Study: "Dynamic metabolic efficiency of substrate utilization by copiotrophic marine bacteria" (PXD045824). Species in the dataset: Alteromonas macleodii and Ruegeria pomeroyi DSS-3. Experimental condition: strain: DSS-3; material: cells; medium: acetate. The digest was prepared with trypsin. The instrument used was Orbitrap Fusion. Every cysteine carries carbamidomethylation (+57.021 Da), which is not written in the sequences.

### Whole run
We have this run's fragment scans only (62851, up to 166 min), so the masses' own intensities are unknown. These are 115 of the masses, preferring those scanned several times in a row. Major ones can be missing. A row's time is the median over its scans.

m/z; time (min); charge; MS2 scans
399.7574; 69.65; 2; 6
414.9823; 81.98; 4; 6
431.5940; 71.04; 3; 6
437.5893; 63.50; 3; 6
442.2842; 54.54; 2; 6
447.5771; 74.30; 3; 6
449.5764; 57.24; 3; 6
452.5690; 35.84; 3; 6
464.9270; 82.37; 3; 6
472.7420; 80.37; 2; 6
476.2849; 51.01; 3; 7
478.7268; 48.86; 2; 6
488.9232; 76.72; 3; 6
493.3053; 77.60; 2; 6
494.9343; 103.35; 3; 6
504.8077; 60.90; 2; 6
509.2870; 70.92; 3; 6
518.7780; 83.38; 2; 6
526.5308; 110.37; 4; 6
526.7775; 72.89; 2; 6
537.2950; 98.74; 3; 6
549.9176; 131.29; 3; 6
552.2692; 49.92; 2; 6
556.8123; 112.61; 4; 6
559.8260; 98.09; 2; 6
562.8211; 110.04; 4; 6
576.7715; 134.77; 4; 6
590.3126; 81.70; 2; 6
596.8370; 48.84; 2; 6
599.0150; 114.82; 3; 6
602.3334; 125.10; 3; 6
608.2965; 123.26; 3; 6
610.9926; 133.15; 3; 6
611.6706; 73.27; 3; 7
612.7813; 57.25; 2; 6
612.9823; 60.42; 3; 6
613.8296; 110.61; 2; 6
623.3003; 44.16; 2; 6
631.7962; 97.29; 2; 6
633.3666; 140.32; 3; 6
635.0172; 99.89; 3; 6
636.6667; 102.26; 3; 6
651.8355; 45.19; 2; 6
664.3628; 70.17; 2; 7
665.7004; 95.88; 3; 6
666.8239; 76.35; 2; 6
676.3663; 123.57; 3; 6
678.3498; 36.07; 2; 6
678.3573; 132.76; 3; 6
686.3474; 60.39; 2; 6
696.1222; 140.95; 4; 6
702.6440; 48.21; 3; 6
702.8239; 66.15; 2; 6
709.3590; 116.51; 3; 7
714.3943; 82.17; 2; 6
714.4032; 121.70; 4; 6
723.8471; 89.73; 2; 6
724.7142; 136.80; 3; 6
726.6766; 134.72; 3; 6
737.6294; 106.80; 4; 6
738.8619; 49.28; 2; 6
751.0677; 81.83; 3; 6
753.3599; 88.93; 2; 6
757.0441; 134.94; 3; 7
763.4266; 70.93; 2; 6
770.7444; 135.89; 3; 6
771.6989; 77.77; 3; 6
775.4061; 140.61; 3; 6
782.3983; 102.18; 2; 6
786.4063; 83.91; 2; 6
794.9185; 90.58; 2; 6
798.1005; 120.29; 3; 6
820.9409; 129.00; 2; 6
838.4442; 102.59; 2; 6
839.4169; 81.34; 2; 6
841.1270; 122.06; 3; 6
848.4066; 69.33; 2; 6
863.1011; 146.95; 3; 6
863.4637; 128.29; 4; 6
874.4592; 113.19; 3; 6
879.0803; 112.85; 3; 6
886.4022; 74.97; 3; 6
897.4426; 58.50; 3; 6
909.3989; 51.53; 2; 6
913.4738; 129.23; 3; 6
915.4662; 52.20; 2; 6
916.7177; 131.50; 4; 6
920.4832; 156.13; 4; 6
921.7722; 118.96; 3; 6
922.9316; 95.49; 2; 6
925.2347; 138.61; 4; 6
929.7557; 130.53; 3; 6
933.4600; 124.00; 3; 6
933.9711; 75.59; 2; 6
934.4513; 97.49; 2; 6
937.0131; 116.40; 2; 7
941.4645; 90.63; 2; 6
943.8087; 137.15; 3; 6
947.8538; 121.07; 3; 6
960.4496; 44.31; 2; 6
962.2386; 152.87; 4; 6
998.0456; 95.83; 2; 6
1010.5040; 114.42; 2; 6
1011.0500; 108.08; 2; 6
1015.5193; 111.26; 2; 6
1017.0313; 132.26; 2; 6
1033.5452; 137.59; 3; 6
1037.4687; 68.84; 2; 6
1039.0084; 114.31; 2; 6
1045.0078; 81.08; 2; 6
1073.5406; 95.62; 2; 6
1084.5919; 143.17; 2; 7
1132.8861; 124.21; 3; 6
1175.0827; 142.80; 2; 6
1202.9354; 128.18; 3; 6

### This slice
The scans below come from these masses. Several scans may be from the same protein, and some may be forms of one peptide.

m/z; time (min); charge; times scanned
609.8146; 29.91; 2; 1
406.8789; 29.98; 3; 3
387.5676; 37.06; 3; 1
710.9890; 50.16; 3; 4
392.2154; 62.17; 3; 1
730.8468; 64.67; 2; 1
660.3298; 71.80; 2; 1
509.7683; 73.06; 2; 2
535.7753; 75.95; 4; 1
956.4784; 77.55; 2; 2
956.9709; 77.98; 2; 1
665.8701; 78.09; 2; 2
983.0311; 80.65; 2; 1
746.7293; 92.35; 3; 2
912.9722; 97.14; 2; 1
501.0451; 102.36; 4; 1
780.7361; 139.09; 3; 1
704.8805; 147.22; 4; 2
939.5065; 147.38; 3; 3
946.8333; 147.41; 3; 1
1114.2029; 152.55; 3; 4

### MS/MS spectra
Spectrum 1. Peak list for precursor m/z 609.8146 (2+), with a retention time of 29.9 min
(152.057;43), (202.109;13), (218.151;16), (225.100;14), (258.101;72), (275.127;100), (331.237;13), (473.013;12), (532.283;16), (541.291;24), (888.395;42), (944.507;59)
Peak labels: 218.151 y2 +AK, 331.237 y3 +L, 944.507 y10, 541.291 y11^2+ +H, 275.127 b2 +HH, 888.395 b9, 532.283 y11-18^2+, 225.100 int. HS
Top candidate: HHSAPETGALAK [0.90]
Source protein: RNA methyltransferase, TrmH family, group 3 (SPO1150, Q5LUA5)

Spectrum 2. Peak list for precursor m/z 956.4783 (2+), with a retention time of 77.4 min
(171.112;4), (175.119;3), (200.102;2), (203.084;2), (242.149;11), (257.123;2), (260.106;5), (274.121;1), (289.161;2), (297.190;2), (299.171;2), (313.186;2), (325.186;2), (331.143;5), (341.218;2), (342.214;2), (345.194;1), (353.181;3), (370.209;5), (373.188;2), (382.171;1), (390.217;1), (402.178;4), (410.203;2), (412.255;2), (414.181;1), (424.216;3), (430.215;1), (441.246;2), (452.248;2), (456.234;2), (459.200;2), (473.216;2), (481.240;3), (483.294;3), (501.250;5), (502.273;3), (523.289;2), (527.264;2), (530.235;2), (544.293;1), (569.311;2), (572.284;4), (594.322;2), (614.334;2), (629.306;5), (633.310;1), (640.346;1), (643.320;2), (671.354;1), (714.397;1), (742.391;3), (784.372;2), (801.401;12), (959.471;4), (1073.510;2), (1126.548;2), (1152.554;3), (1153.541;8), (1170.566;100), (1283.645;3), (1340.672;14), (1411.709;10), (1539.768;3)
Peak labels: 175.119 y1 +R, 289.161 y2 +N, 502.273 y4 +NV, 633.310 y5 +M, 801.401 y7 +PA, 959.471 y9 +GT, 1073.510 y10 +N, 1170.566 y11 +P, 1283.645 y12 +I, 1340.672 y13 +G, 1411.709 y14 +A, 1539.768 y15 +Q, 171.112 b2 +VA, 242.149 b3 +A, 373.188 b4 +M, 501.250 b5 +Q, 572.284 b6 +A, 629.306 b7 +G, 742.391 b8 +I, 784.372 y7-17, 1152.554 y11-18, 1153.541 y11-17, 345.194 a4, 544.293 a6, 714.397 a8, 200.102 int. QA, 203.084 int. AM, 257.123 int. QAG, 260.106 int. MQ, 274.121 int. AAM, 325.186 int. IPN, 331.143 int. AMQ, 370.209 int. QAGI, 402.178 int. AAMQ, 414.181 int. PAMN, 459.200 int. MNVN
Top candidate: VAAMQAGIPNGTPAMNVNR [0.99]
Source protein: Beta-ketothiolase (bktB, Q5LWU3)

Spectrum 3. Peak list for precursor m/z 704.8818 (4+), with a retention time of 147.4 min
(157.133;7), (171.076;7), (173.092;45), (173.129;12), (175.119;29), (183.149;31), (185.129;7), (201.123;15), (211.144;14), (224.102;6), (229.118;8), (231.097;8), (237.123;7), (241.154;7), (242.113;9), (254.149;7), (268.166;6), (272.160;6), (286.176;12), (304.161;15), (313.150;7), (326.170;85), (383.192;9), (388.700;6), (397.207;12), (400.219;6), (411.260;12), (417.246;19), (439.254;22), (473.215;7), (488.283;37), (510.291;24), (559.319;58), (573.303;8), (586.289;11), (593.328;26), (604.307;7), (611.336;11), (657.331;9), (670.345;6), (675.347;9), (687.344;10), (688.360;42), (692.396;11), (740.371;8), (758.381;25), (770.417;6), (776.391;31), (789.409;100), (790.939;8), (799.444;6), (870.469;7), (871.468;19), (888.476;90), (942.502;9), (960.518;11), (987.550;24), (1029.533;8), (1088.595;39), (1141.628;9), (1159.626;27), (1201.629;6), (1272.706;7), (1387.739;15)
Peak labels: 175.119 y1 +R, 304.161 y2 +E, 417.246 y3 +L, 488.283 y4 +A, 559.319 y5 +A, 688.360 y6 +E, 789.409 y7 +T, 888.476 y8 +V, 987.550 y9 +V, 1088.595 y10 +T, 1159.626 y11 +A, 1272.706 y12 +L, 1387.739 y13 +D, 799.444 y15^2+ +PI, 173.092 b2 +TA, 286.176 b3 +I, 776.391 b9, 960.518 b11 +LA, 400.219 y3-17, 670.345 y6-18, 870.469 y8-18, 1141.628 y11-18, 268.166 b3-18, 573.303 b6-18, 687.344 b8-18, 758.381 b9-18, 871.468 b10-18, 942.502 b11-18, 1029.533 b12-18, 1201.629 b14-18, 157.133 int. AI-28, 173.129 int. TV-28, 183.149 int. PI-28, 185.129 int. AI, 201.123 int. TV, 211.144 int. PI, 229.118 int. ID, 231.097 int. TE, 254.149 int. IGT-18, 272.160 int. IGT, 326.170 int. PID, 397.207 int. APID, 439.254 int. PIDL, 510.291 int. PIDLA, 611.336 int. PIDLAT
Top candidate: TAIGTFGGALASTAPIDLATVVTEAALER [0.99]
Source protein: Beta-ketothiolase (bktB, Q5LWU3)

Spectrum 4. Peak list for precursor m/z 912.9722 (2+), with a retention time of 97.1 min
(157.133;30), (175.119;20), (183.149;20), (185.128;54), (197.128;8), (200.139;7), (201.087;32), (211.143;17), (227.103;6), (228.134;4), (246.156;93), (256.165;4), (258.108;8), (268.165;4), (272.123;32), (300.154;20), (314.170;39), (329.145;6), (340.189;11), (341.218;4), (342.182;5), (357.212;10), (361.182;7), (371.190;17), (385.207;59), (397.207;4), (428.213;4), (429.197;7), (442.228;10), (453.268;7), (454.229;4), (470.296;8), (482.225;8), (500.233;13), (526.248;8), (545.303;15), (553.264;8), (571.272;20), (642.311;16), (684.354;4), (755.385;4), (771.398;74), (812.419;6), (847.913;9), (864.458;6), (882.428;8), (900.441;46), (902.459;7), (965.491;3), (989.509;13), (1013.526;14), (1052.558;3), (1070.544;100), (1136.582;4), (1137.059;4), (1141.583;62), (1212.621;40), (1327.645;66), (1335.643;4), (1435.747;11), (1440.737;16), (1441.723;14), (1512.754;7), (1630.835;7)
Peak labels: 175.119 y1 +R, 246.156 y2 +A, 361.182 y3 +D, 545.303 y5 +LA, 771.398 y7 +PE, 900.441 y8 +E, 1013.526 y9 +I, 1070.544 y10 +G, 1141.583 y11 +A, 1212.621 y12 +A, 1327.645 y13 +D, 1440.737 y14 +I, 185.128 b2 +LA, 314.170 b3 +E, 385.207 b4 +A, 684.354 b7 +IDA, 755.385 b8 +A, 812.419 b9 +G, 882.428 y8-18, 847.913 y17-17^2+, 157.133 a2, 357.212 a4, 201.087 int. AE, 227.103 int. EP, 258.108 int. DAA, 272.123 int. AEA, 300.154 int. AID, 340.189 int. IEP, 371.190 int. AIDA, 397.207 int. GIEP, 429.197 int. EAID, 526.248 int. PELAD
Top candidate: LAEAIDAAGIEPELADAR [0.99]
Source protein: RNA methyltransferase, TrmH family, group 3 (SPO1150, Q5LUA5)

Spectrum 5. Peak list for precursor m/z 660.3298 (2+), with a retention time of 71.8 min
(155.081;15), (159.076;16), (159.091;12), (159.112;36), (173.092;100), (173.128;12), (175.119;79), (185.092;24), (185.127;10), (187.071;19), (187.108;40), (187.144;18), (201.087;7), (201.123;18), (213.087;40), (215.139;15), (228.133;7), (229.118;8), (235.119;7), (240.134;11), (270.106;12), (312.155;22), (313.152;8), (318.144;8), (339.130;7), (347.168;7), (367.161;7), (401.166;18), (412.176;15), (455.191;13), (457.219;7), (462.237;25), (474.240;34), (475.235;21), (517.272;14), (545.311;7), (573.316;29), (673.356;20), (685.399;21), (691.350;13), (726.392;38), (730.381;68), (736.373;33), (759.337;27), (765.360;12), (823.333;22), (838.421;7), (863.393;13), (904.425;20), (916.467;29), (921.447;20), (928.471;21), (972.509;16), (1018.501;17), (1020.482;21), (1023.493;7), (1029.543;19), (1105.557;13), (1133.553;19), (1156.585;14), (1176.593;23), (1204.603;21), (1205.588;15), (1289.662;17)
Peak labels: 175.119 y1 +R, 347.168 y3 +GD, 517.272 y5 +AV, 673.356 y7 +GV, 730.381 y8 +G, 916.467 y9 +W, 201.087 b2 +EA, 173.092 a2, 228.133 int. GVA, 159.091 imm(W)
Top candidate: EATTWGGVAVGDR selected as M+1 [0.90]
Source protein: Riboflavin synthase (ribE, Q5LSK8)

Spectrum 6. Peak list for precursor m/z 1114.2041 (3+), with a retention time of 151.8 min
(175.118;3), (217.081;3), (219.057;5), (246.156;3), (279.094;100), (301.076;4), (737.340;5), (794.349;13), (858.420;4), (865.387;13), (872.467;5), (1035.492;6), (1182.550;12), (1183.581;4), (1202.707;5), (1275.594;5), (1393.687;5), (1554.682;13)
Peak labels: 175.118 y1 +R, 794.349 y8, 865.387 y9 +A, 1035.492 y11 +AV, 1182.550 y12 +F, 1554.682 y16, 858.420 b9, 1183.581 y24-18^2+
Top candidate: LCGSGAQAIVSAVQSLMLGDAEFAVAGGAESMSR [0.60]
Source protein: Beta-ketothiolase (bktB, Q5LWU3), if the peptide is right

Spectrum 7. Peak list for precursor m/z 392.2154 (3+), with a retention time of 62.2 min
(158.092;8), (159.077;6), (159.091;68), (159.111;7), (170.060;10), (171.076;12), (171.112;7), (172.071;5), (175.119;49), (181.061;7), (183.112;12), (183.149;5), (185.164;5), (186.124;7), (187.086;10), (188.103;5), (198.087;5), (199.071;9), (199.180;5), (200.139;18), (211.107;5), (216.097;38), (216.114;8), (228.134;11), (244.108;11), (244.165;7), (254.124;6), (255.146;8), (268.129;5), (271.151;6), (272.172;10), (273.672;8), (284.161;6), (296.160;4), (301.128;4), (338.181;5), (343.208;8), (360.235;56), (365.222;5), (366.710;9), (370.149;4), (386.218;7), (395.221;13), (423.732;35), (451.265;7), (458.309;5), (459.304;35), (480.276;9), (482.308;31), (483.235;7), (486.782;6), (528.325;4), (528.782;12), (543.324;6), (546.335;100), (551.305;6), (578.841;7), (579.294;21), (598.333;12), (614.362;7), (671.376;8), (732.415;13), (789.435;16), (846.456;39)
Peak labels: 175.119 y1 +R, 360.235 y3 +GK, 459.304 y4 +V, 546.335 y5 +S, 273.672 y5^2+, 732.415 y6 +W, 366.710 y6^2+, 789.435 y7 +G, 395.221 y7^2+, 846.456 y8 +G, 423.732 y8^2+, 480.276 y9^2+ +L, 216.097 b2 +TN, 158.092 y1-17, 343.208 y3-17, 528.325 y5-18, 528.782 y10-17^2+, 198.087 b2-18, 199.071 b2-17, 188.103 a2, 171.112 int. LG, 186.124 int. GK, 200.139 int. NL-28, 216.114 int. GW-28, 228.134 int. NL, 244.108 int. GW, 301.128 int. GGW, 159.091 imm(W)
Top candidate: TNLGGWSVGKR [0.99]
Source protein: Riboflavin synthase (ribE, Q5LSK8)

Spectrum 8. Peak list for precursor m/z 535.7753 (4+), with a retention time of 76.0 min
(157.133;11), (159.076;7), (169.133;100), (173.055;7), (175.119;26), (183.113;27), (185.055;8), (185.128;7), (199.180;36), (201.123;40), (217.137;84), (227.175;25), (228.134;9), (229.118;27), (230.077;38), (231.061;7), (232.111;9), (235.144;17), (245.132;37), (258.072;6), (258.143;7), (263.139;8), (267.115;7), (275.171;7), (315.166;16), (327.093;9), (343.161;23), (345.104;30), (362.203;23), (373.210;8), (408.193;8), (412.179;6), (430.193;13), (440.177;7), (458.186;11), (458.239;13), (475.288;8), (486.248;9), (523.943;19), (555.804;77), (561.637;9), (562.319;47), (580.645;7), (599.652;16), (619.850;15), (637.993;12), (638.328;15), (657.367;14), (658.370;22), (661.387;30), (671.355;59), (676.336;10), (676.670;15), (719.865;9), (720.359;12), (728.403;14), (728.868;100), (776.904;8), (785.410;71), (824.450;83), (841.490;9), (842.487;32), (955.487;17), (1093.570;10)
Peak labels: no ion series assigned
Top candidate: unassigned

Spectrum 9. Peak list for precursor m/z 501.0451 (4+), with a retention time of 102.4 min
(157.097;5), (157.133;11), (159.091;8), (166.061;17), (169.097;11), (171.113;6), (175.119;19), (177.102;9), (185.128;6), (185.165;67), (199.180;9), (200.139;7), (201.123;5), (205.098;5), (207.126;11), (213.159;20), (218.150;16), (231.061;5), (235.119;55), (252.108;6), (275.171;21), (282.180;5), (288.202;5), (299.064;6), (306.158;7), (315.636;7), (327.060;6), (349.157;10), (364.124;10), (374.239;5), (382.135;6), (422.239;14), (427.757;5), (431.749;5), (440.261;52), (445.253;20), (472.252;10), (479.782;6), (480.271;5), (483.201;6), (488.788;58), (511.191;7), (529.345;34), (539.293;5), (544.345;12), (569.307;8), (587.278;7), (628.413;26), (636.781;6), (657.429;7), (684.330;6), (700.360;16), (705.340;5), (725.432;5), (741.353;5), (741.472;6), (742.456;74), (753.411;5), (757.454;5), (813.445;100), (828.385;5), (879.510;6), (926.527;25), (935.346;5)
Peak labels: 175.119 y1 +R, 288.202 y2 +L, 529.345 y5 +GAI, 628.413 y6 +V, 742.456 y7 +N, 879.510 y8 +H, 440.261 y8^2+, 488.788 y9^2+ +P, 213.159 b2 +VI, 725.432 y7-17, 431.749 y8-17^2+, 480.271 y9-17^2+, 185.165 a2, 472.252 int. DRVT
Top candidate: VILLDRVTDPHNVGAILR [0.90]
Source protein: RNA methyltransferase, TrmH family, group 3 (SPO1150, Q5LUA5)
Further peaks fit a co-eluting peptide: EDHFFSGDFFGAK/3 at m/z 501.89, with 218.150 y2, 275.171 y3, 382.135 b3, 422.239 y4, 569.307 y5, 684.330 y6, 741.353 y7, 828.385 y8, 935.346 b8

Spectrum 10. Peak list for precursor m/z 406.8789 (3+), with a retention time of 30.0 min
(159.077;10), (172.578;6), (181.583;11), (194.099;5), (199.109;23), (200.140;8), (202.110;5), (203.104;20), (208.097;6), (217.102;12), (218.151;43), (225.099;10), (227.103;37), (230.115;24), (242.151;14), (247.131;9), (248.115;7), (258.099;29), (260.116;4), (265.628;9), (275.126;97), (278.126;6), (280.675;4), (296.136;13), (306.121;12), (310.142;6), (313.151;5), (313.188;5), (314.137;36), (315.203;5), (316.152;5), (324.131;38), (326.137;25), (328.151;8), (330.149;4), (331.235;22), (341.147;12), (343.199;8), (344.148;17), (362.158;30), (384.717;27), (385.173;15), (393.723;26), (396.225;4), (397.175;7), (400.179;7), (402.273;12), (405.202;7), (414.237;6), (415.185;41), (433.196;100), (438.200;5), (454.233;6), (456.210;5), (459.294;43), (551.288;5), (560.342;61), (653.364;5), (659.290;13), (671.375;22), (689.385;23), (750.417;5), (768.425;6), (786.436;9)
The same neutral mass as scan 1, at another charge and at about the same time. Shared peaks include that scan's b2, y2 and y3.
Peak labels: 218.151 y2 +AK, 331.235 y3 +L, 402.273 y4 +A, 459.294 y5 +G, 560.342 y6 +T, 280.675 y6^2+, 689.385 y7 +E, 786.436 y8 +P, 393.723 y8^2+, 275.126 b2 +HH, 362.158 b3 +S, 181.583 b3^2+, 433.196 b4 +A, 217.102 b4^2+, 265.628 b5^2+ +P, 659.290 b6 +E, 330.149 b6^2+, 200.140 y2-18, 671.375 y7-18, 768.425 y8-18, 384.717 y8-18^2+, 344.148 b3-18, 172.578 b3-18^2+, 415.185 b4-18, 208.097 b4-18^2+, 400.179 b8-18^2+, 247.131 a2, 405.202 a4, 159.077 int. SA, 199.109 int. PE-28, 225.099 int. HS, 227.103 int. PE, 230.115 int. TGA, 242.151 int. GAL, 278.126 int. HSA-18, 296.136 int. HSA, 310.142 int. PET-18, 313.188 int. GALA, 328.151 int. PET, 343.199 int. TGAL, 385.173 int. SAPE, 456.210 int. PETGA
Top candidate: HHSAPETGALAK [0.99]
Source protein: RNA methyltransferase, TrmH family, group 3 (SPO1150, Q5LUA5)

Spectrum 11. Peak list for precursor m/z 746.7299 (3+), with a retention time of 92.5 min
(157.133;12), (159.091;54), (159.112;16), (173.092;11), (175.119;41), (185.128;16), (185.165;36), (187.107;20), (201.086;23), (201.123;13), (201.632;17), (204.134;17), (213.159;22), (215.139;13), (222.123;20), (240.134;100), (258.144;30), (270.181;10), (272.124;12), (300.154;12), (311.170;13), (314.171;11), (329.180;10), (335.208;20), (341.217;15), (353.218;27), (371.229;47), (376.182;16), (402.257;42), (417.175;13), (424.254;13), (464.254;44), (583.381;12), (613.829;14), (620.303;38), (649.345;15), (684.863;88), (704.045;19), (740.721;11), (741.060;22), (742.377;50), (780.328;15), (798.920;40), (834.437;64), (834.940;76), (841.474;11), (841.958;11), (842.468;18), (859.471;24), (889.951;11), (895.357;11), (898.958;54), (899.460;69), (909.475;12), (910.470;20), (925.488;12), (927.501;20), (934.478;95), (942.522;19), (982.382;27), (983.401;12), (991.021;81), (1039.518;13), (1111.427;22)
Peak labels: 175.119 y1 +R, 402.257 y3 +AR, 201.632 y3^2+, 927.501 y8, 464.254 y8^2+, 613.829 y11^2+ +GIE, 649.345 y12^2+ +A, 684.863 y13^2+ +A, 742.377 y14^2+ +D, 798.920 y15^2+ +I, 834.437 y16^2+ +A, 898.958 y17^2+ +E, 934.478 y18^2+ +A, 991.021 y19^2+ +L, 258.144 b2 +EK, 371.229 b3 +L, 910.470 y8-17, 1039.518 y9-17, 889.951 y17-18^2+, 240.134 b2-18, 353.218 b3-18, 424.254 b4-18, 740.721 p-18^3+, 741.060 p-17^3+, 157.133 int. LA-28, 173.092 int. AE-28, 185.128 int. LA, 201.086 int. AE, 272.124 int. AEA, 300.154 int. AID, 314.171 int. LAE, 834.940 y16^2+ isotope, 899.460 y17^2+ isotope
Top candidate: EKLAEAIDAAGIEPELADARR [0.99]
Source protein: RNA methyltransferase, TrmH family, group 3 (SPO1150, Q5LUA5)
Further peaks fit a co-eluting peptide: KLVEISGNTWESDCPFGDGK/3 at m/z 747.01, with 204.134 y2, 376.182 y4, 583.381 b5, 620.303 y6, 780.328 y7, 841.474 b8, 895.357 y8, 942.522 b9

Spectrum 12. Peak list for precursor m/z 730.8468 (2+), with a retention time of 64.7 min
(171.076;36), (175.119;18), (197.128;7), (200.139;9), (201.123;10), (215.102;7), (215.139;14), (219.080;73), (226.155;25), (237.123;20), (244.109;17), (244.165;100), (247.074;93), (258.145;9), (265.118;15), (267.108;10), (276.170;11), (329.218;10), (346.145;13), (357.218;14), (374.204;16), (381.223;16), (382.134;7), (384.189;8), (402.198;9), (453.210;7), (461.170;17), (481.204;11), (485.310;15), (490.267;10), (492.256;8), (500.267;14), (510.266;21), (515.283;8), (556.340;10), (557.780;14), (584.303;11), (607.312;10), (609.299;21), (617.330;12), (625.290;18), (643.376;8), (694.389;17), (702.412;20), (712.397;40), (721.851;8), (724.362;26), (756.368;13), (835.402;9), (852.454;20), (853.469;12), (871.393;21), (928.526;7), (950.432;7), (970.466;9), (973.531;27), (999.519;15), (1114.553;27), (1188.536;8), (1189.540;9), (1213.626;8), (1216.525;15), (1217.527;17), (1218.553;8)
Peak labels: 244.165 y2 +PK, 381.223 y3 +H, 510.266 y4 +E, 625.290 y5 +D, 724.362 y6 +V, 852.454 y7 +K, 999.519 y8 +F, 500.267 y8^2+, 1114.553 y9 +D, 557.780 y9^2+, 1213.626 y10 +V, 607.312 y10^2+, 247.074 b2 +DM, 346.145 b3 +V, 461.170 b4 +D, 835.402 b7 +FKV, 950.432 b8 +D, 1216.525 b10 +EH, 226.155 y2-18, 492.256 y4-18, 219.080 a2, 1188.536 a10, 215.102 int. VD, 267.108 int. EH, 276.170 int. FK, 382.134 int. DEH, 481.204 int. VDEH, 490.267 int. VDFK, 1189.540 a10 isotope, 1217.527 b10 isotope
Top candidate: DMVDFKVDEHPK selected as M+1 [0.99]
Source protein: Beta-ketothiolase (bktB, Q5LWU3)

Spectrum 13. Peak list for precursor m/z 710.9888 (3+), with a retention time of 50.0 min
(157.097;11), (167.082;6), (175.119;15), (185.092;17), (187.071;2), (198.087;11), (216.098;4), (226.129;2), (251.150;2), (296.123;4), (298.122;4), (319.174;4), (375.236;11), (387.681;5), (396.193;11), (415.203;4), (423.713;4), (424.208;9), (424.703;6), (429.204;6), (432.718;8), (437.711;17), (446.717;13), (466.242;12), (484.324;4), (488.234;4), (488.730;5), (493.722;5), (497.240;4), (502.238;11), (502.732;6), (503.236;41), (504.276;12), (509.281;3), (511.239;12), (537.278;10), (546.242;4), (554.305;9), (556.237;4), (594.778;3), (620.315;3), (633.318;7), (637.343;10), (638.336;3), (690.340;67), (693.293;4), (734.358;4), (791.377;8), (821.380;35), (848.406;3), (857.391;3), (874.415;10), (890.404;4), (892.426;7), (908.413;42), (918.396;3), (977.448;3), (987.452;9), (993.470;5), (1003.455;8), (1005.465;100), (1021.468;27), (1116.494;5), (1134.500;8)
Peak labels: no ion series assigned
Top candidate: unidentified

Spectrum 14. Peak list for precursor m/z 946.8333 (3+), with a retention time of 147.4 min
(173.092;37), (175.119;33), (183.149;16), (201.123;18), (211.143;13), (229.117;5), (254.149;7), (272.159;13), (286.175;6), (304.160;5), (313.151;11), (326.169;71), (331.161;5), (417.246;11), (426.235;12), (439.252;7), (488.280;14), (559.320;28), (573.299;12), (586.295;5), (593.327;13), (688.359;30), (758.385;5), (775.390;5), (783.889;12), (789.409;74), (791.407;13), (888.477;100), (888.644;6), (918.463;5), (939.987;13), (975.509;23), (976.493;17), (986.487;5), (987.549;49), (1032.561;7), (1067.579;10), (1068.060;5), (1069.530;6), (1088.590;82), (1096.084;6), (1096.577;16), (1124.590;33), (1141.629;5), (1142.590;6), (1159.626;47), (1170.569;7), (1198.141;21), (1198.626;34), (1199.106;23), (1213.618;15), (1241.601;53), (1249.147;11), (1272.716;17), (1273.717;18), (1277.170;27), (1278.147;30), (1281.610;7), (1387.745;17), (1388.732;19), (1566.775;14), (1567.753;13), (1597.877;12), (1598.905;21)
Peak labels: no ion series assigned
Top candidate: none found

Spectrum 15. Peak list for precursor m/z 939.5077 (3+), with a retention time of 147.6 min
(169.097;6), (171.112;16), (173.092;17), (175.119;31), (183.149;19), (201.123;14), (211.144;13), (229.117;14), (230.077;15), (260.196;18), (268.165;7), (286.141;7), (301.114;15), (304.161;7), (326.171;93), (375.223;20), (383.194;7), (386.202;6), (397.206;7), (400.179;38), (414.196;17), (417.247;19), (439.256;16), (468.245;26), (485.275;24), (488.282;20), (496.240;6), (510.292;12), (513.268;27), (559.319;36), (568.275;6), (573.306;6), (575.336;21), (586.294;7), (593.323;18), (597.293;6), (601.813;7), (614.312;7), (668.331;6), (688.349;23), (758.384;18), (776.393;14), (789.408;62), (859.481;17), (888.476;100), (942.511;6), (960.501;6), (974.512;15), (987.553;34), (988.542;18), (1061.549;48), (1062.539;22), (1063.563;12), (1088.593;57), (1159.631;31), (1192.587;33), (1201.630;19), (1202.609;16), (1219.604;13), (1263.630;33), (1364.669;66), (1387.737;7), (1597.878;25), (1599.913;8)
Same neutral mass as scan 3, in a different charge state and at about the same time. The peaks in common include scan 3's y4, y5, y7, y8, y9, y10, y11 and y13.
Peak labels: 175.119 y1 +R, 304.161 y2 +E, 417.247 y3 +L, 488.282 y4 +A, 559.319 y5 +A, 789.408 y7 +TE, 888.476 y8 +V, 987.553 y9 +V, 1088.593 y10 +T, 1159.631 y11 +A, 1387.737 y13 +DL, 1597.878 y15 +PI, 173.092 b2 +TA, 776.393 b9, 386.202 y7-18^2+, 485.275 y9-18^2+, 268.165 b3-18, 573.306 b6-18, 758.384 b9-18, 942.511 b11-18, 1201.630 b14-18, 169.097 int. AP, 183.149 int. PI-28, 201.123 int. TV, 211.144 int. PI, 229.117 int. ID, 326.171 int. PID, 397.206 int. APID, 439.256 int. PIDL, 510.292 int. PIDLA
Top candidate: TAIGTFGGALASTAPIDLATVVTEAALER [0.99]
Source protein: Beta-ketothiolase (bktB, Q5LWU3)
Further peaks fit a co-eluting peptide: VADNITAMSDGNLTVDLK/2 at m/z 938.97, with 171.112 b2, 260.196 y2, 286.141 b3, 375.223 y3, 400.179 b4, 513.268 b5, 575.336 y5, 614.312 b6, 859.481 y8, 974.512 y9, 1061.549 y10, 1192.587 y11, 1263.630 y12, 1364.669 y13

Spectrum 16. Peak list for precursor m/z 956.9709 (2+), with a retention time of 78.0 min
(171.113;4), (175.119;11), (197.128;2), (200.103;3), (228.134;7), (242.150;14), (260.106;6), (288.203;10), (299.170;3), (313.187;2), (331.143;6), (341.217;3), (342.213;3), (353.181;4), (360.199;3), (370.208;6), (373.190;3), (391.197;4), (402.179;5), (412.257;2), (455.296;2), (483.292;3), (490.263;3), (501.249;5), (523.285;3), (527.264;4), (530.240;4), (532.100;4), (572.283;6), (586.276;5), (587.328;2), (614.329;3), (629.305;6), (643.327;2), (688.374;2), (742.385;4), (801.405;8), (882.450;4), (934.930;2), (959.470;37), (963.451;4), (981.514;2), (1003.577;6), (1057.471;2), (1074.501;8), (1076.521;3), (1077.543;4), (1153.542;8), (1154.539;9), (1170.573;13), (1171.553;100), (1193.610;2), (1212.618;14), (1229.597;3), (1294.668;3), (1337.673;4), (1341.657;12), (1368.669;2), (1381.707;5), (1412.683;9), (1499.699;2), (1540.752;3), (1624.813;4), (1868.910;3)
Against scan 2, this peptide measures about 0.99 Da heavier. Shared peaks include scan 2's b4, b5, b6, b7, b8, y1, y7 and y9. Moved by the same mass: scan 2's y10 to 1074.501, y11 to 1171.553, y13 to 1341.657, y14 to 1412.683, y15 to 1540.752.
Peak labels: 175.119 y1 +R, 801.405 y7, 959.470 y9 +GT, 1074.501 y10 +N[+0.9840], 1171.553 y11 +P, 586.276 y11^2+, 1341.657 y13 +GI, 1412.683 y14 +A, 1540.752 y15 +Q, 171.113 b2 +VA, 242.150 b3 +A, 373.190 b4 +M, 501.249 b5 +Q, 572.283 b6 +A, 629.305 b7 +G, 742.385 b8 +I, 1057.471 y10-17, 1153.542 y11-18, 1154.539 y11-17, 200.103 int. QA, 260.106 int. MQ, 331.143 int. AMQ, 370.208 int. QAGI, 402.179 int. AAMQ
Top candidate: VAAMQAGIPN[+0.9840]GTPAMNVNR [0.99]
Source protein: Beta-ketothiolase (bktB, Q5LWU3)

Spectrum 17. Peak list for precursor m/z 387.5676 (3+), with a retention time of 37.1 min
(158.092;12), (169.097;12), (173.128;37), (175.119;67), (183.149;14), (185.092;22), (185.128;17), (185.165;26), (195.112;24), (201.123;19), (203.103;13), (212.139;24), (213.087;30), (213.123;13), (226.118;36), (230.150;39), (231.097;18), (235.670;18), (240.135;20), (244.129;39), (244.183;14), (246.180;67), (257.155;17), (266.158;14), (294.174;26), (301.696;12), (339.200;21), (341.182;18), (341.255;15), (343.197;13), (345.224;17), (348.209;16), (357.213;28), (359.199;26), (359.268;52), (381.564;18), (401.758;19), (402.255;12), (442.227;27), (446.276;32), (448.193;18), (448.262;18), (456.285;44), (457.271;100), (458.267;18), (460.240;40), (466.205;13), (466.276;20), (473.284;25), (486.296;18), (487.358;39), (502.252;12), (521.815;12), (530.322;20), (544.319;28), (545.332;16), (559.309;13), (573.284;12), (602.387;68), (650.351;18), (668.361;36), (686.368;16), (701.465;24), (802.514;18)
Peak labels: 246.180 y2 +VK, 359.268 y3 +L, 487.358 y4 +K, 244.183 y4^2+, 602.387 y5 +D, 301.696 y5^2+, 701.465 y6 +V, 802.514 y7 +T, 401.758 y7^2+, 466.276 y8^2+ +E, 530.322 y9^2+ +K, 230.150 b2 +TK, 359.199 b3 +E, 460.240 b4 +T, 559.309 b5 +V, 458.267 b8^2+ +DKL, 341.255 y3-18, 235.670 y4-17^2+, 457.271 y8-18^2+, 521.815 y9-17^2+, 212.139 b2-18, 213.123 b2-17, 341.182 b3-18, 442.227 b4-18, 381.564 p-18^3+, 173.128 int. TV-28, 201.123 int. TV, 203.103 int. ET-28, 213.087 int. ET-18, 231.097 int. ET, 244.129 int. DK, 343.197 int. VDK, 357.213 int. DKL, 456.285 int. VDKL
Top candidate: TKETVDKLVK [0.99]
Source protein: RNA methyltransferase, TrmH family, group 3 (SPO1150, Q5LUA5)

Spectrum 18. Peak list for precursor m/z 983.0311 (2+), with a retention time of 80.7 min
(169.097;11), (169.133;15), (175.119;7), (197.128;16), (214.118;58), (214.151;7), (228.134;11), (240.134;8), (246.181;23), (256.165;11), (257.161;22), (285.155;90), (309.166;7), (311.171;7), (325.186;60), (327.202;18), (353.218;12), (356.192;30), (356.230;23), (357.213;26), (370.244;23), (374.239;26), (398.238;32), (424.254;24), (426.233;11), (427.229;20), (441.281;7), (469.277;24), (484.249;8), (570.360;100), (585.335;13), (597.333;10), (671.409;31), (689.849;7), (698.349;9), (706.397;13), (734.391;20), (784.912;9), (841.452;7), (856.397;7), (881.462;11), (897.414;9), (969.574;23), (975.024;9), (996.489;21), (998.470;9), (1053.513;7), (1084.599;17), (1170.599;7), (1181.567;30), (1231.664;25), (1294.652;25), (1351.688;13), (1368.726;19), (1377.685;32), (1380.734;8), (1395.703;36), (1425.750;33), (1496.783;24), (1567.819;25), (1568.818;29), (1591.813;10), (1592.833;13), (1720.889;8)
Peak labels: 246.181 y2 +VK, 374.239 y3 +Q, 570.360 y5 +PV, 671.409 y6 +T, 969.574 y9 +GQI, 1084.599 y10 +D, 1231.664 y11 +F, 1368.726 y12 +H, 1425.750 y13 +G, 1496.783 y14 +A, 1567.819 y15 +A, 214.118 b3 +AAA, 285.155 b4 +A, 398.238 b5 +I, 469.277 b6 +A, 597.333 b8 +AG, 734.391 b9 +H, 881.462 b10 +F, 996.489 b11 +D, 1053.513 b12 +G, 1181.567 b13 +Q, 1294.652 b14 +I, 1395.703 b15 +T, 698.349 b15^2+, 1591.813 b17 +PV, 356.230 y3-18, 357.213 y3-17, 1351.688 y12-17, 1377.685 b15-18, 257.161 a4, 370.244 a5, 441.281 a6, 706.397 a9, 169.133 int. PV-28, 197.128 int. PV, 228.134 int. VQ, 256.165 int. AAI, 325.186 int. PVQ, 327.202 int. VQV, 424.254 int. PVQV, 426.233 int. TPVQ, 1568.818 y15 isotope
Top candidate: AAAAIAAGHFDGQITPVQVK [0.99]
Source protein: Beta-ketothiolase (bktB, Q5LWU3)

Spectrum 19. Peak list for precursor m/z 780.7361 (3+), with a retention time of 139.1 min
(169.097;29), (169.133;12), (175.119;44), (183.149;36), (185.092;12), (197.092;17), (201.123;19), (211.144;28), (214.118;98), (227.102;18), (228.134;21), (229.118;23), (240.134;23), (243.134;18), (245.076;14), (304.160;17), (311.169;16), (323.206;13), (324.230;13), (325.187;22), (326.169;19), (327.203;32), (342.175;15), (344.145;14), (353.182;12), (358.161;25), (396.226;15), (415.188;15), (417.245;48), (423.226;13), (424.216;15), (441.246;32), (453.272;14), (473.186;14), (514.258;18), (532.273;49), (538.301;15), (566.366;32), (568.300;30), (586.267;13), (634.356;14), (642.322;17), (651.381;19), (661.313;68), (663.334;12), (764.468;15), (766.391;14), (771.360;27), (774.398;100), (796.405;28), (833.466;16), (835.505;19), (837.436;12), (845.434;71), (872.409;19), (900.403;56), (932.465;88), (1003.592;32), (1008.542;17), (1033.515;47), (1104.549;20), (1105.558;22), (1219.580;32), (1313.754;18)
Peak labels: 175.119 y1 +R, 304.160 y2 +E, 417.245 y3 +L, 532.273 y4 +D, 661.313 y5 +E, 774.398 y6 +L, 845.434 y7 +A, 423.226 y7^2+, 932.465 y8 +S, 1033.515 y9 +T, 1104.549 y10 +A, 1219.580 y11 +D, 214.118 b2 +VN, 327.203 b3 +L, 441.246 b4 +N, 538.301 b5 +P, 651.381 b6 +I, 764.468 b7 +L, 1008.542 b9 +ED, 514.258 y4-18, 197.092 b2-17, 424.216 b4-17, 634.356 b6-17, 183.149 int. PI-28, 201.123 int. DL-28, 211.144 int. PI, 228.134 int. NL, 229.118 int. DL, 243.134 int. LE, 245.076 int. ED, 324.230 int. PIL, 325.187 int. LNP, 342.175 int. NLN, 344.145 int. DLD, 358.161 int. LED, 453.272 int. PILE, 473.186 int. EDLD, 568.300 int. PILED, 1105.558 y10 isotope
Top candidate: VNLNPILEDLDATSALEDLER [0.99]
Source protein: Autoinducer-binding transcriptional regulator LuxR (luxR-1, Q5LXF5)

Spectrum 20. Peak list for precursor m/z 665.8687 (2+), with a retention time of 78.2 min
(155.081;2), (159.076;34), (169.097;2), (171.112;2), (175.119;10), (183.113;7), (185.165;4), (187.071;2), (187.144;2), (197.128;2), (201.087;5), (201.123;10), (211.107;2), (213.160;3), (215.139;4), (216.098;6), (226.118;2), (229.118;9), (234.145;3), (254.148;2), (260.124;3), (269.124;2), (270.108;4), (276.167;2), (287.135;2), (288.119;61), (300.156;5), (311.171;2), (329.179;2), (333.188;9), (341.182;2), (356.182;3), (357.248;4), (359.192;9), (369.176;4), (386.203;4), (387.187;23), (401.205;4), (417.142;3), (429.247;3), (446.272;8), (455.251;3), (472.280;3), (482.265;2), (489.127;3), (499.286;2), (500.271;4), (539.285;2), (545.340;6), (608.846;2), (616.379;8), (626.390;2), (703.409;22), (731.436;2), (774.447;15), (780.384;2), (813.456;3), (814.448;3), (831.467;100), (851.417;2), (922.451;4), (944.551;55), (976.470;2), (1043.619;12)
Peak labels: 175.119 y1 +R, 276.167 y2 +T, 333.188 y3 +G, 446.272 y4 +I, 545.340 y5 +V, 616.379 y6 +A, 703.409 y7 +S, 774.447 y8 +A, 831.467 y9 +G, 944.551 y10 +L, 1043.619 y11 +V, 159.076 b2 +SA, 288.119 b3 +E, 387.187 b4 +V, 500.271 b5 +L, 429.247 y4-17, 813.456 y9-18, 814.448 y9-17, 270.108 b3-18, 369.176 b4-18, 482.265 b5-18, 539.285 b6-18, 260.124 a3, 359.192 a4, 171.112 int. LG, 185.165 int. VL-28, 201.087 int. AE, 201.123 int. EV-28, 211.107 int. EV-18, 213.160 int. VL, 216.098 int. GAS, 229.118 int. EV, 287.135 int. GASA, 300.156 int. AEV, 329.179 int. LGAS
Top candidate: SAEVLGASAVIGTR [0.99]
Source protein: RNA methyltransferase, TrmH family, group 3 (SPO1150, Q5LUA5)

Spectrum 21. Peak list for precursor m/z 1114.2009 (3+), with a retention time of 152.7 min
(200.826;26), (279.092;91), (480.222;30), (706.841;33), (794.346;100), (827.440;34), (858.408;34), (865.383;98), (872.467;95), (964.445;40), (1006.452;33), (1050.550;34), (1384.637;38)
Peak labels: 480.222 y4, 794.346 y8, 865.383 y9 +A, 964.445 y10 +V, 858.408 b9
Top candidate: LCGSGAQAIVSAVQSLMLGDAEFAVAGGAESMSR [0.60]
Source protein: Beta-ketothiolase (bktB, Q5LWU3), if the peptide is right

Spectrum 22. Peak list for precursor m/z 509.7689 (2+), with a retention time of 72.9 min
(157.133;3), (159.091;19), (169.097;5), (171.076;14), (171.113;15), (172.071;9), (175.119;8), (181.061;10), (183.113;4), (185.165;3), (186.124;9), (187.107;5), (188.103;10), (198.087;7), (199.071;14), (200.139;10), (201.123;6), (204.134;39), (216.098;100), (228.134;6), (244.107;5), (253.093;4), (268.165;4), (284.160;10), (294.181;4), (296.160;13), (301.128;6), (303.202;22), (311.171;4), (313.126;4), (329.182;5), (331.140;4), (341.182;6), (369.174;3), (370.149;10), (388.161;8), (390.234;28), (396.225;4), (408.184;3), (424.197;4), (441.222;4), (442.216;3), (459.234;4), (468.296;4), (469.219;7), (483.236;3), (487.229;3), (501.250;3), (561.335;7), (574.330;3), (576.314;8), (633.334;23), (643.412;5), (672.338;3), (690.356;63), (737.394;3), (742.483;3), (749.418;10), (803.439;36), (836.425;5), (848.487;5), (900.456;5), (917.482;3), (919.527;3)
Against scan 7, the neutral mass is about 156.10 Da lighter. Shared peaks include scan 7's b2. Moved by the same mass: that scan's y3 to 204.134 (y2 here), y4 to 303.202 (y3 here), y5 to 390.234 (y4 here), y6 to 576.314 (y5 here), y7 to 633.334 (y6 here).
Peak labels: 204.134 y2 +GK, 303.202 y3 +V, 390.234 y4 +S, 576.314 y5 +W, 633.334 y6 +G, 690.356 y7 +G, 803.439 y8 +L, 917.482 y9 +N, 216.098 b2 +TN, 329.182 b3 +L, 186.124 y2-18, 187.107 y2-17, 900.456 y9-17, 198.087 b2-18, 199.071 b2-17, 311.171 b3-18, 369.174 b4-17, 188.103 a2, 501.250 p-17^2+, 200.139 int. NL-28, 228.134 int. NL, 244.107 int. GW, 301.128 int. GGW, 331.140 int. GWS, 388.161 int. GGWS, 159.091 imm(W)
Top candidate: TNLGGWSVGK [0.99]
Source protein: Riboflavin synthase (ribE, Q5LSK8)
Further peaks fit a co-eluting peptide: VAVSTPAVFK/2 at m/z 509.80, with 171.113 b2, 294.181 y2, 561.335 y5, 749.418 y7, 848.487 y8, 919.527 y9

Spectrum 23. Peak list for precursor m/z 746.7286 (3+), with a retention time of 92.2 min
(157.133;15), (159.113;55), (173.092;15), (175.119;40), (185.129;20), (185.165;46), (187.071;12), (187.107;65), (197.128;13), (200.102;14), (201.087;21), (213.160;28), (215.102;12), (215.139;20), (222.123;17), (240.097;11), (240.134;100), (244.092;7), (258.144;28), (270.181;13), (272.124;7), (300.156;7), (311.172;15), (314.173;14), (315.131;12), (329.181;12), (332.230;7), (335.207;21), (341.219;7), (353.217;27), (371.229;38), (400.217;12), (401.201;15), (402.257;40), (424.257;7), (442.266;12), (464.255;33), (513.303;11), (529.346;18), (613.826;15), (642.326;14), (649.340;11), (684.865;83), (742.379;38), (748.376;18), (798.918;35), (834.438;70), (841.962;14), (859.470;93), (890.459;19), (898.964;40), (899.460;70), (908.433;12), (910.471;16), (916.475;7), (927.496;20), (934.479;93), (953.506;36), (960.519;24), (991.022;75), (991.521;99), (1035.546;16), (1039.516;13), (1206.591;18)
Same precursor as scan 11 and at about the same time. Shared peaks include that scan's y12^2+, y13^2+, y14^2+, y15^2+, y16^2+, y17^2+, y18^2+ and y19^2+.
Peak labels: 175.119 y1 +R, 402.257 y3 +AR, 927.496 y8, 464.255 y8^2+, 613.826 y11^2+ +GIE, 649.340 y12^2+ +A, 684.865 y13^2+ +A, 742.379 y14^2+ +D, 798.918 y15^2+ +I, 834.438 y16^2+ +A, 898.964 y17^2+ +E, 934.479 y18^2+ +A, 991.022 y19^2+ +L, 258.144 b2 +EK, 371.229 b3 +L, 442.266 b4 +A, 910.471 y8-17, 1039.516 y9-17, 240.134 b2-18, 353.217 b3-18, 424.257 b4-18, 157.133 int. LA-28, 173.092 int. AE-28, 185.129 int. LA, 187.071 int. DA, 200.102 int. AAG, 201.087 int. AE, 272.124 int. AEA, 300.156 int. AID, 314.173 int. LAE, 315.131 int. DAAG, 899.460 y17^2+ isotope, 991.521 y19^2+ isotope
Top candidate: EKLAEAIDAAGIEPELADARR [0.99]
Source protein: RNA methyltransferase, TrmH family, group 3 (SPO1150, Q5LUA5)
Further peaks fit a co-eluting peptide: SVVDMTPATMGALAK/2 at m/z 746.38, with 187.107 b2, 401.201 b4, 859.470 y9, 960.519 y10, 1206.591 y12

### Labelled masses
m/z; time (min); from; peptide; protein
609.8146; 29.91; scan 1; HHSAPETGALAK; RNA methyltransferase, TrmH family, group 3 (Q5LUA5)
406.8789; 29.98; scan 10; HHSAPETGALAK; RNA methyltransferase, TrmH family, group 3 (Q5LUA5)
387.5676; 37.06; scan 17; TKETVDKLVK; RNA methyltransferase, TrmH family, group 3 (Q5LUA5)
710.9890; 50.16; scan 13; not assigned; -
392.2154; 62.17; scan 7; TNLGGWSVGKR; ribE
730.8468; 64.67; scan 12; DMVDFKVDEHPK selected as M+1; bktB
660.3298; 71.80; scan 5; EATTWGGVAVGDR selected as M+1; ribE
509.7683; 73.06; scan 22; TNLGGWSVGK; ribE
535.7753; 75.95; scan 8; not assigned; -
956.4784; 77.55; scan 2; VAAMQAGIPNGTPAMNVNR; bktB
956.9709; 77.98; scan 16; VAAMQAGIPN[+0.9840]GTPAMNVNR; bktB
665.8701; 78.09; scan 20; SAEVLGASAVIGTR; RNA methyltransferase, TrmH family, group 3 (Q5LUA5)
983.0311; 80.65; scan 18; AAAAIAAGHFDGQITPVQVK; bktB
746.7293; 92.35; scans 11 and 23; EKLAEAIDAAGIEPELADARR; RNA methyltransferase, TrmH family, group 3 (Q5LUA5)
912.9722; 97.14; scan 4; LAEAIDAAGIEPELADAR; RNA methyltransferase, TrmH family, group 3 (Q5LUA5)
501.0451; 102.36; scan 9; VILLDRVTDPHNVGAILR; RNA methyltransferase, TrmH family, group 3 (Q5LUA5)
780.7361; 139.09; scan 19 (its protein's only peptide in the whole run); VNLNPILEDLDATSALEDLER; luxR-1 (rests on one peptide)
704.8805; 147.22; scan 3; TAIGTFGGALASTAPIDLATVVTEAALER; bktB
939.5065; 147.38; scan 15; TAIGTFGGALASTAPIDLATVVTEAALER; bktB
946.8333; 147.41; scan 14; not assigned; -
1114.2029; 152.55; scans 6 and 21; LCGSGAQAIVSAVQSLMLGDAEFAVAGGAESMSR (uncertain); bktB, if the peptide is right

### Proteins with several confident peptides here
- Scans 1, 4, 9, 10, 11, 17, 20 and 23: 6 peptides of RNA methyltransferase, TrmH family, group 3 (SPO1150, Q5LUA5). These scans cover residues 52-72, 110-153 and 222-231 of its 257 residues.
- Scans 2, 3, 12, 15, 16 and 18: 4 peptides of Beta-ketothiolase (bktB, Q5LWU3). These scans cover residues 12-40, 69-87, 186-205 and 209-220 of its 391 residues. Scans 6 and 21 may belong here too.
- Scans 5, 7 and 22: 3 peptides of Riboflavin synthase (ribE, Q5LSK8). These scans cover residues 69-79 and 164-176 of its 195 residues.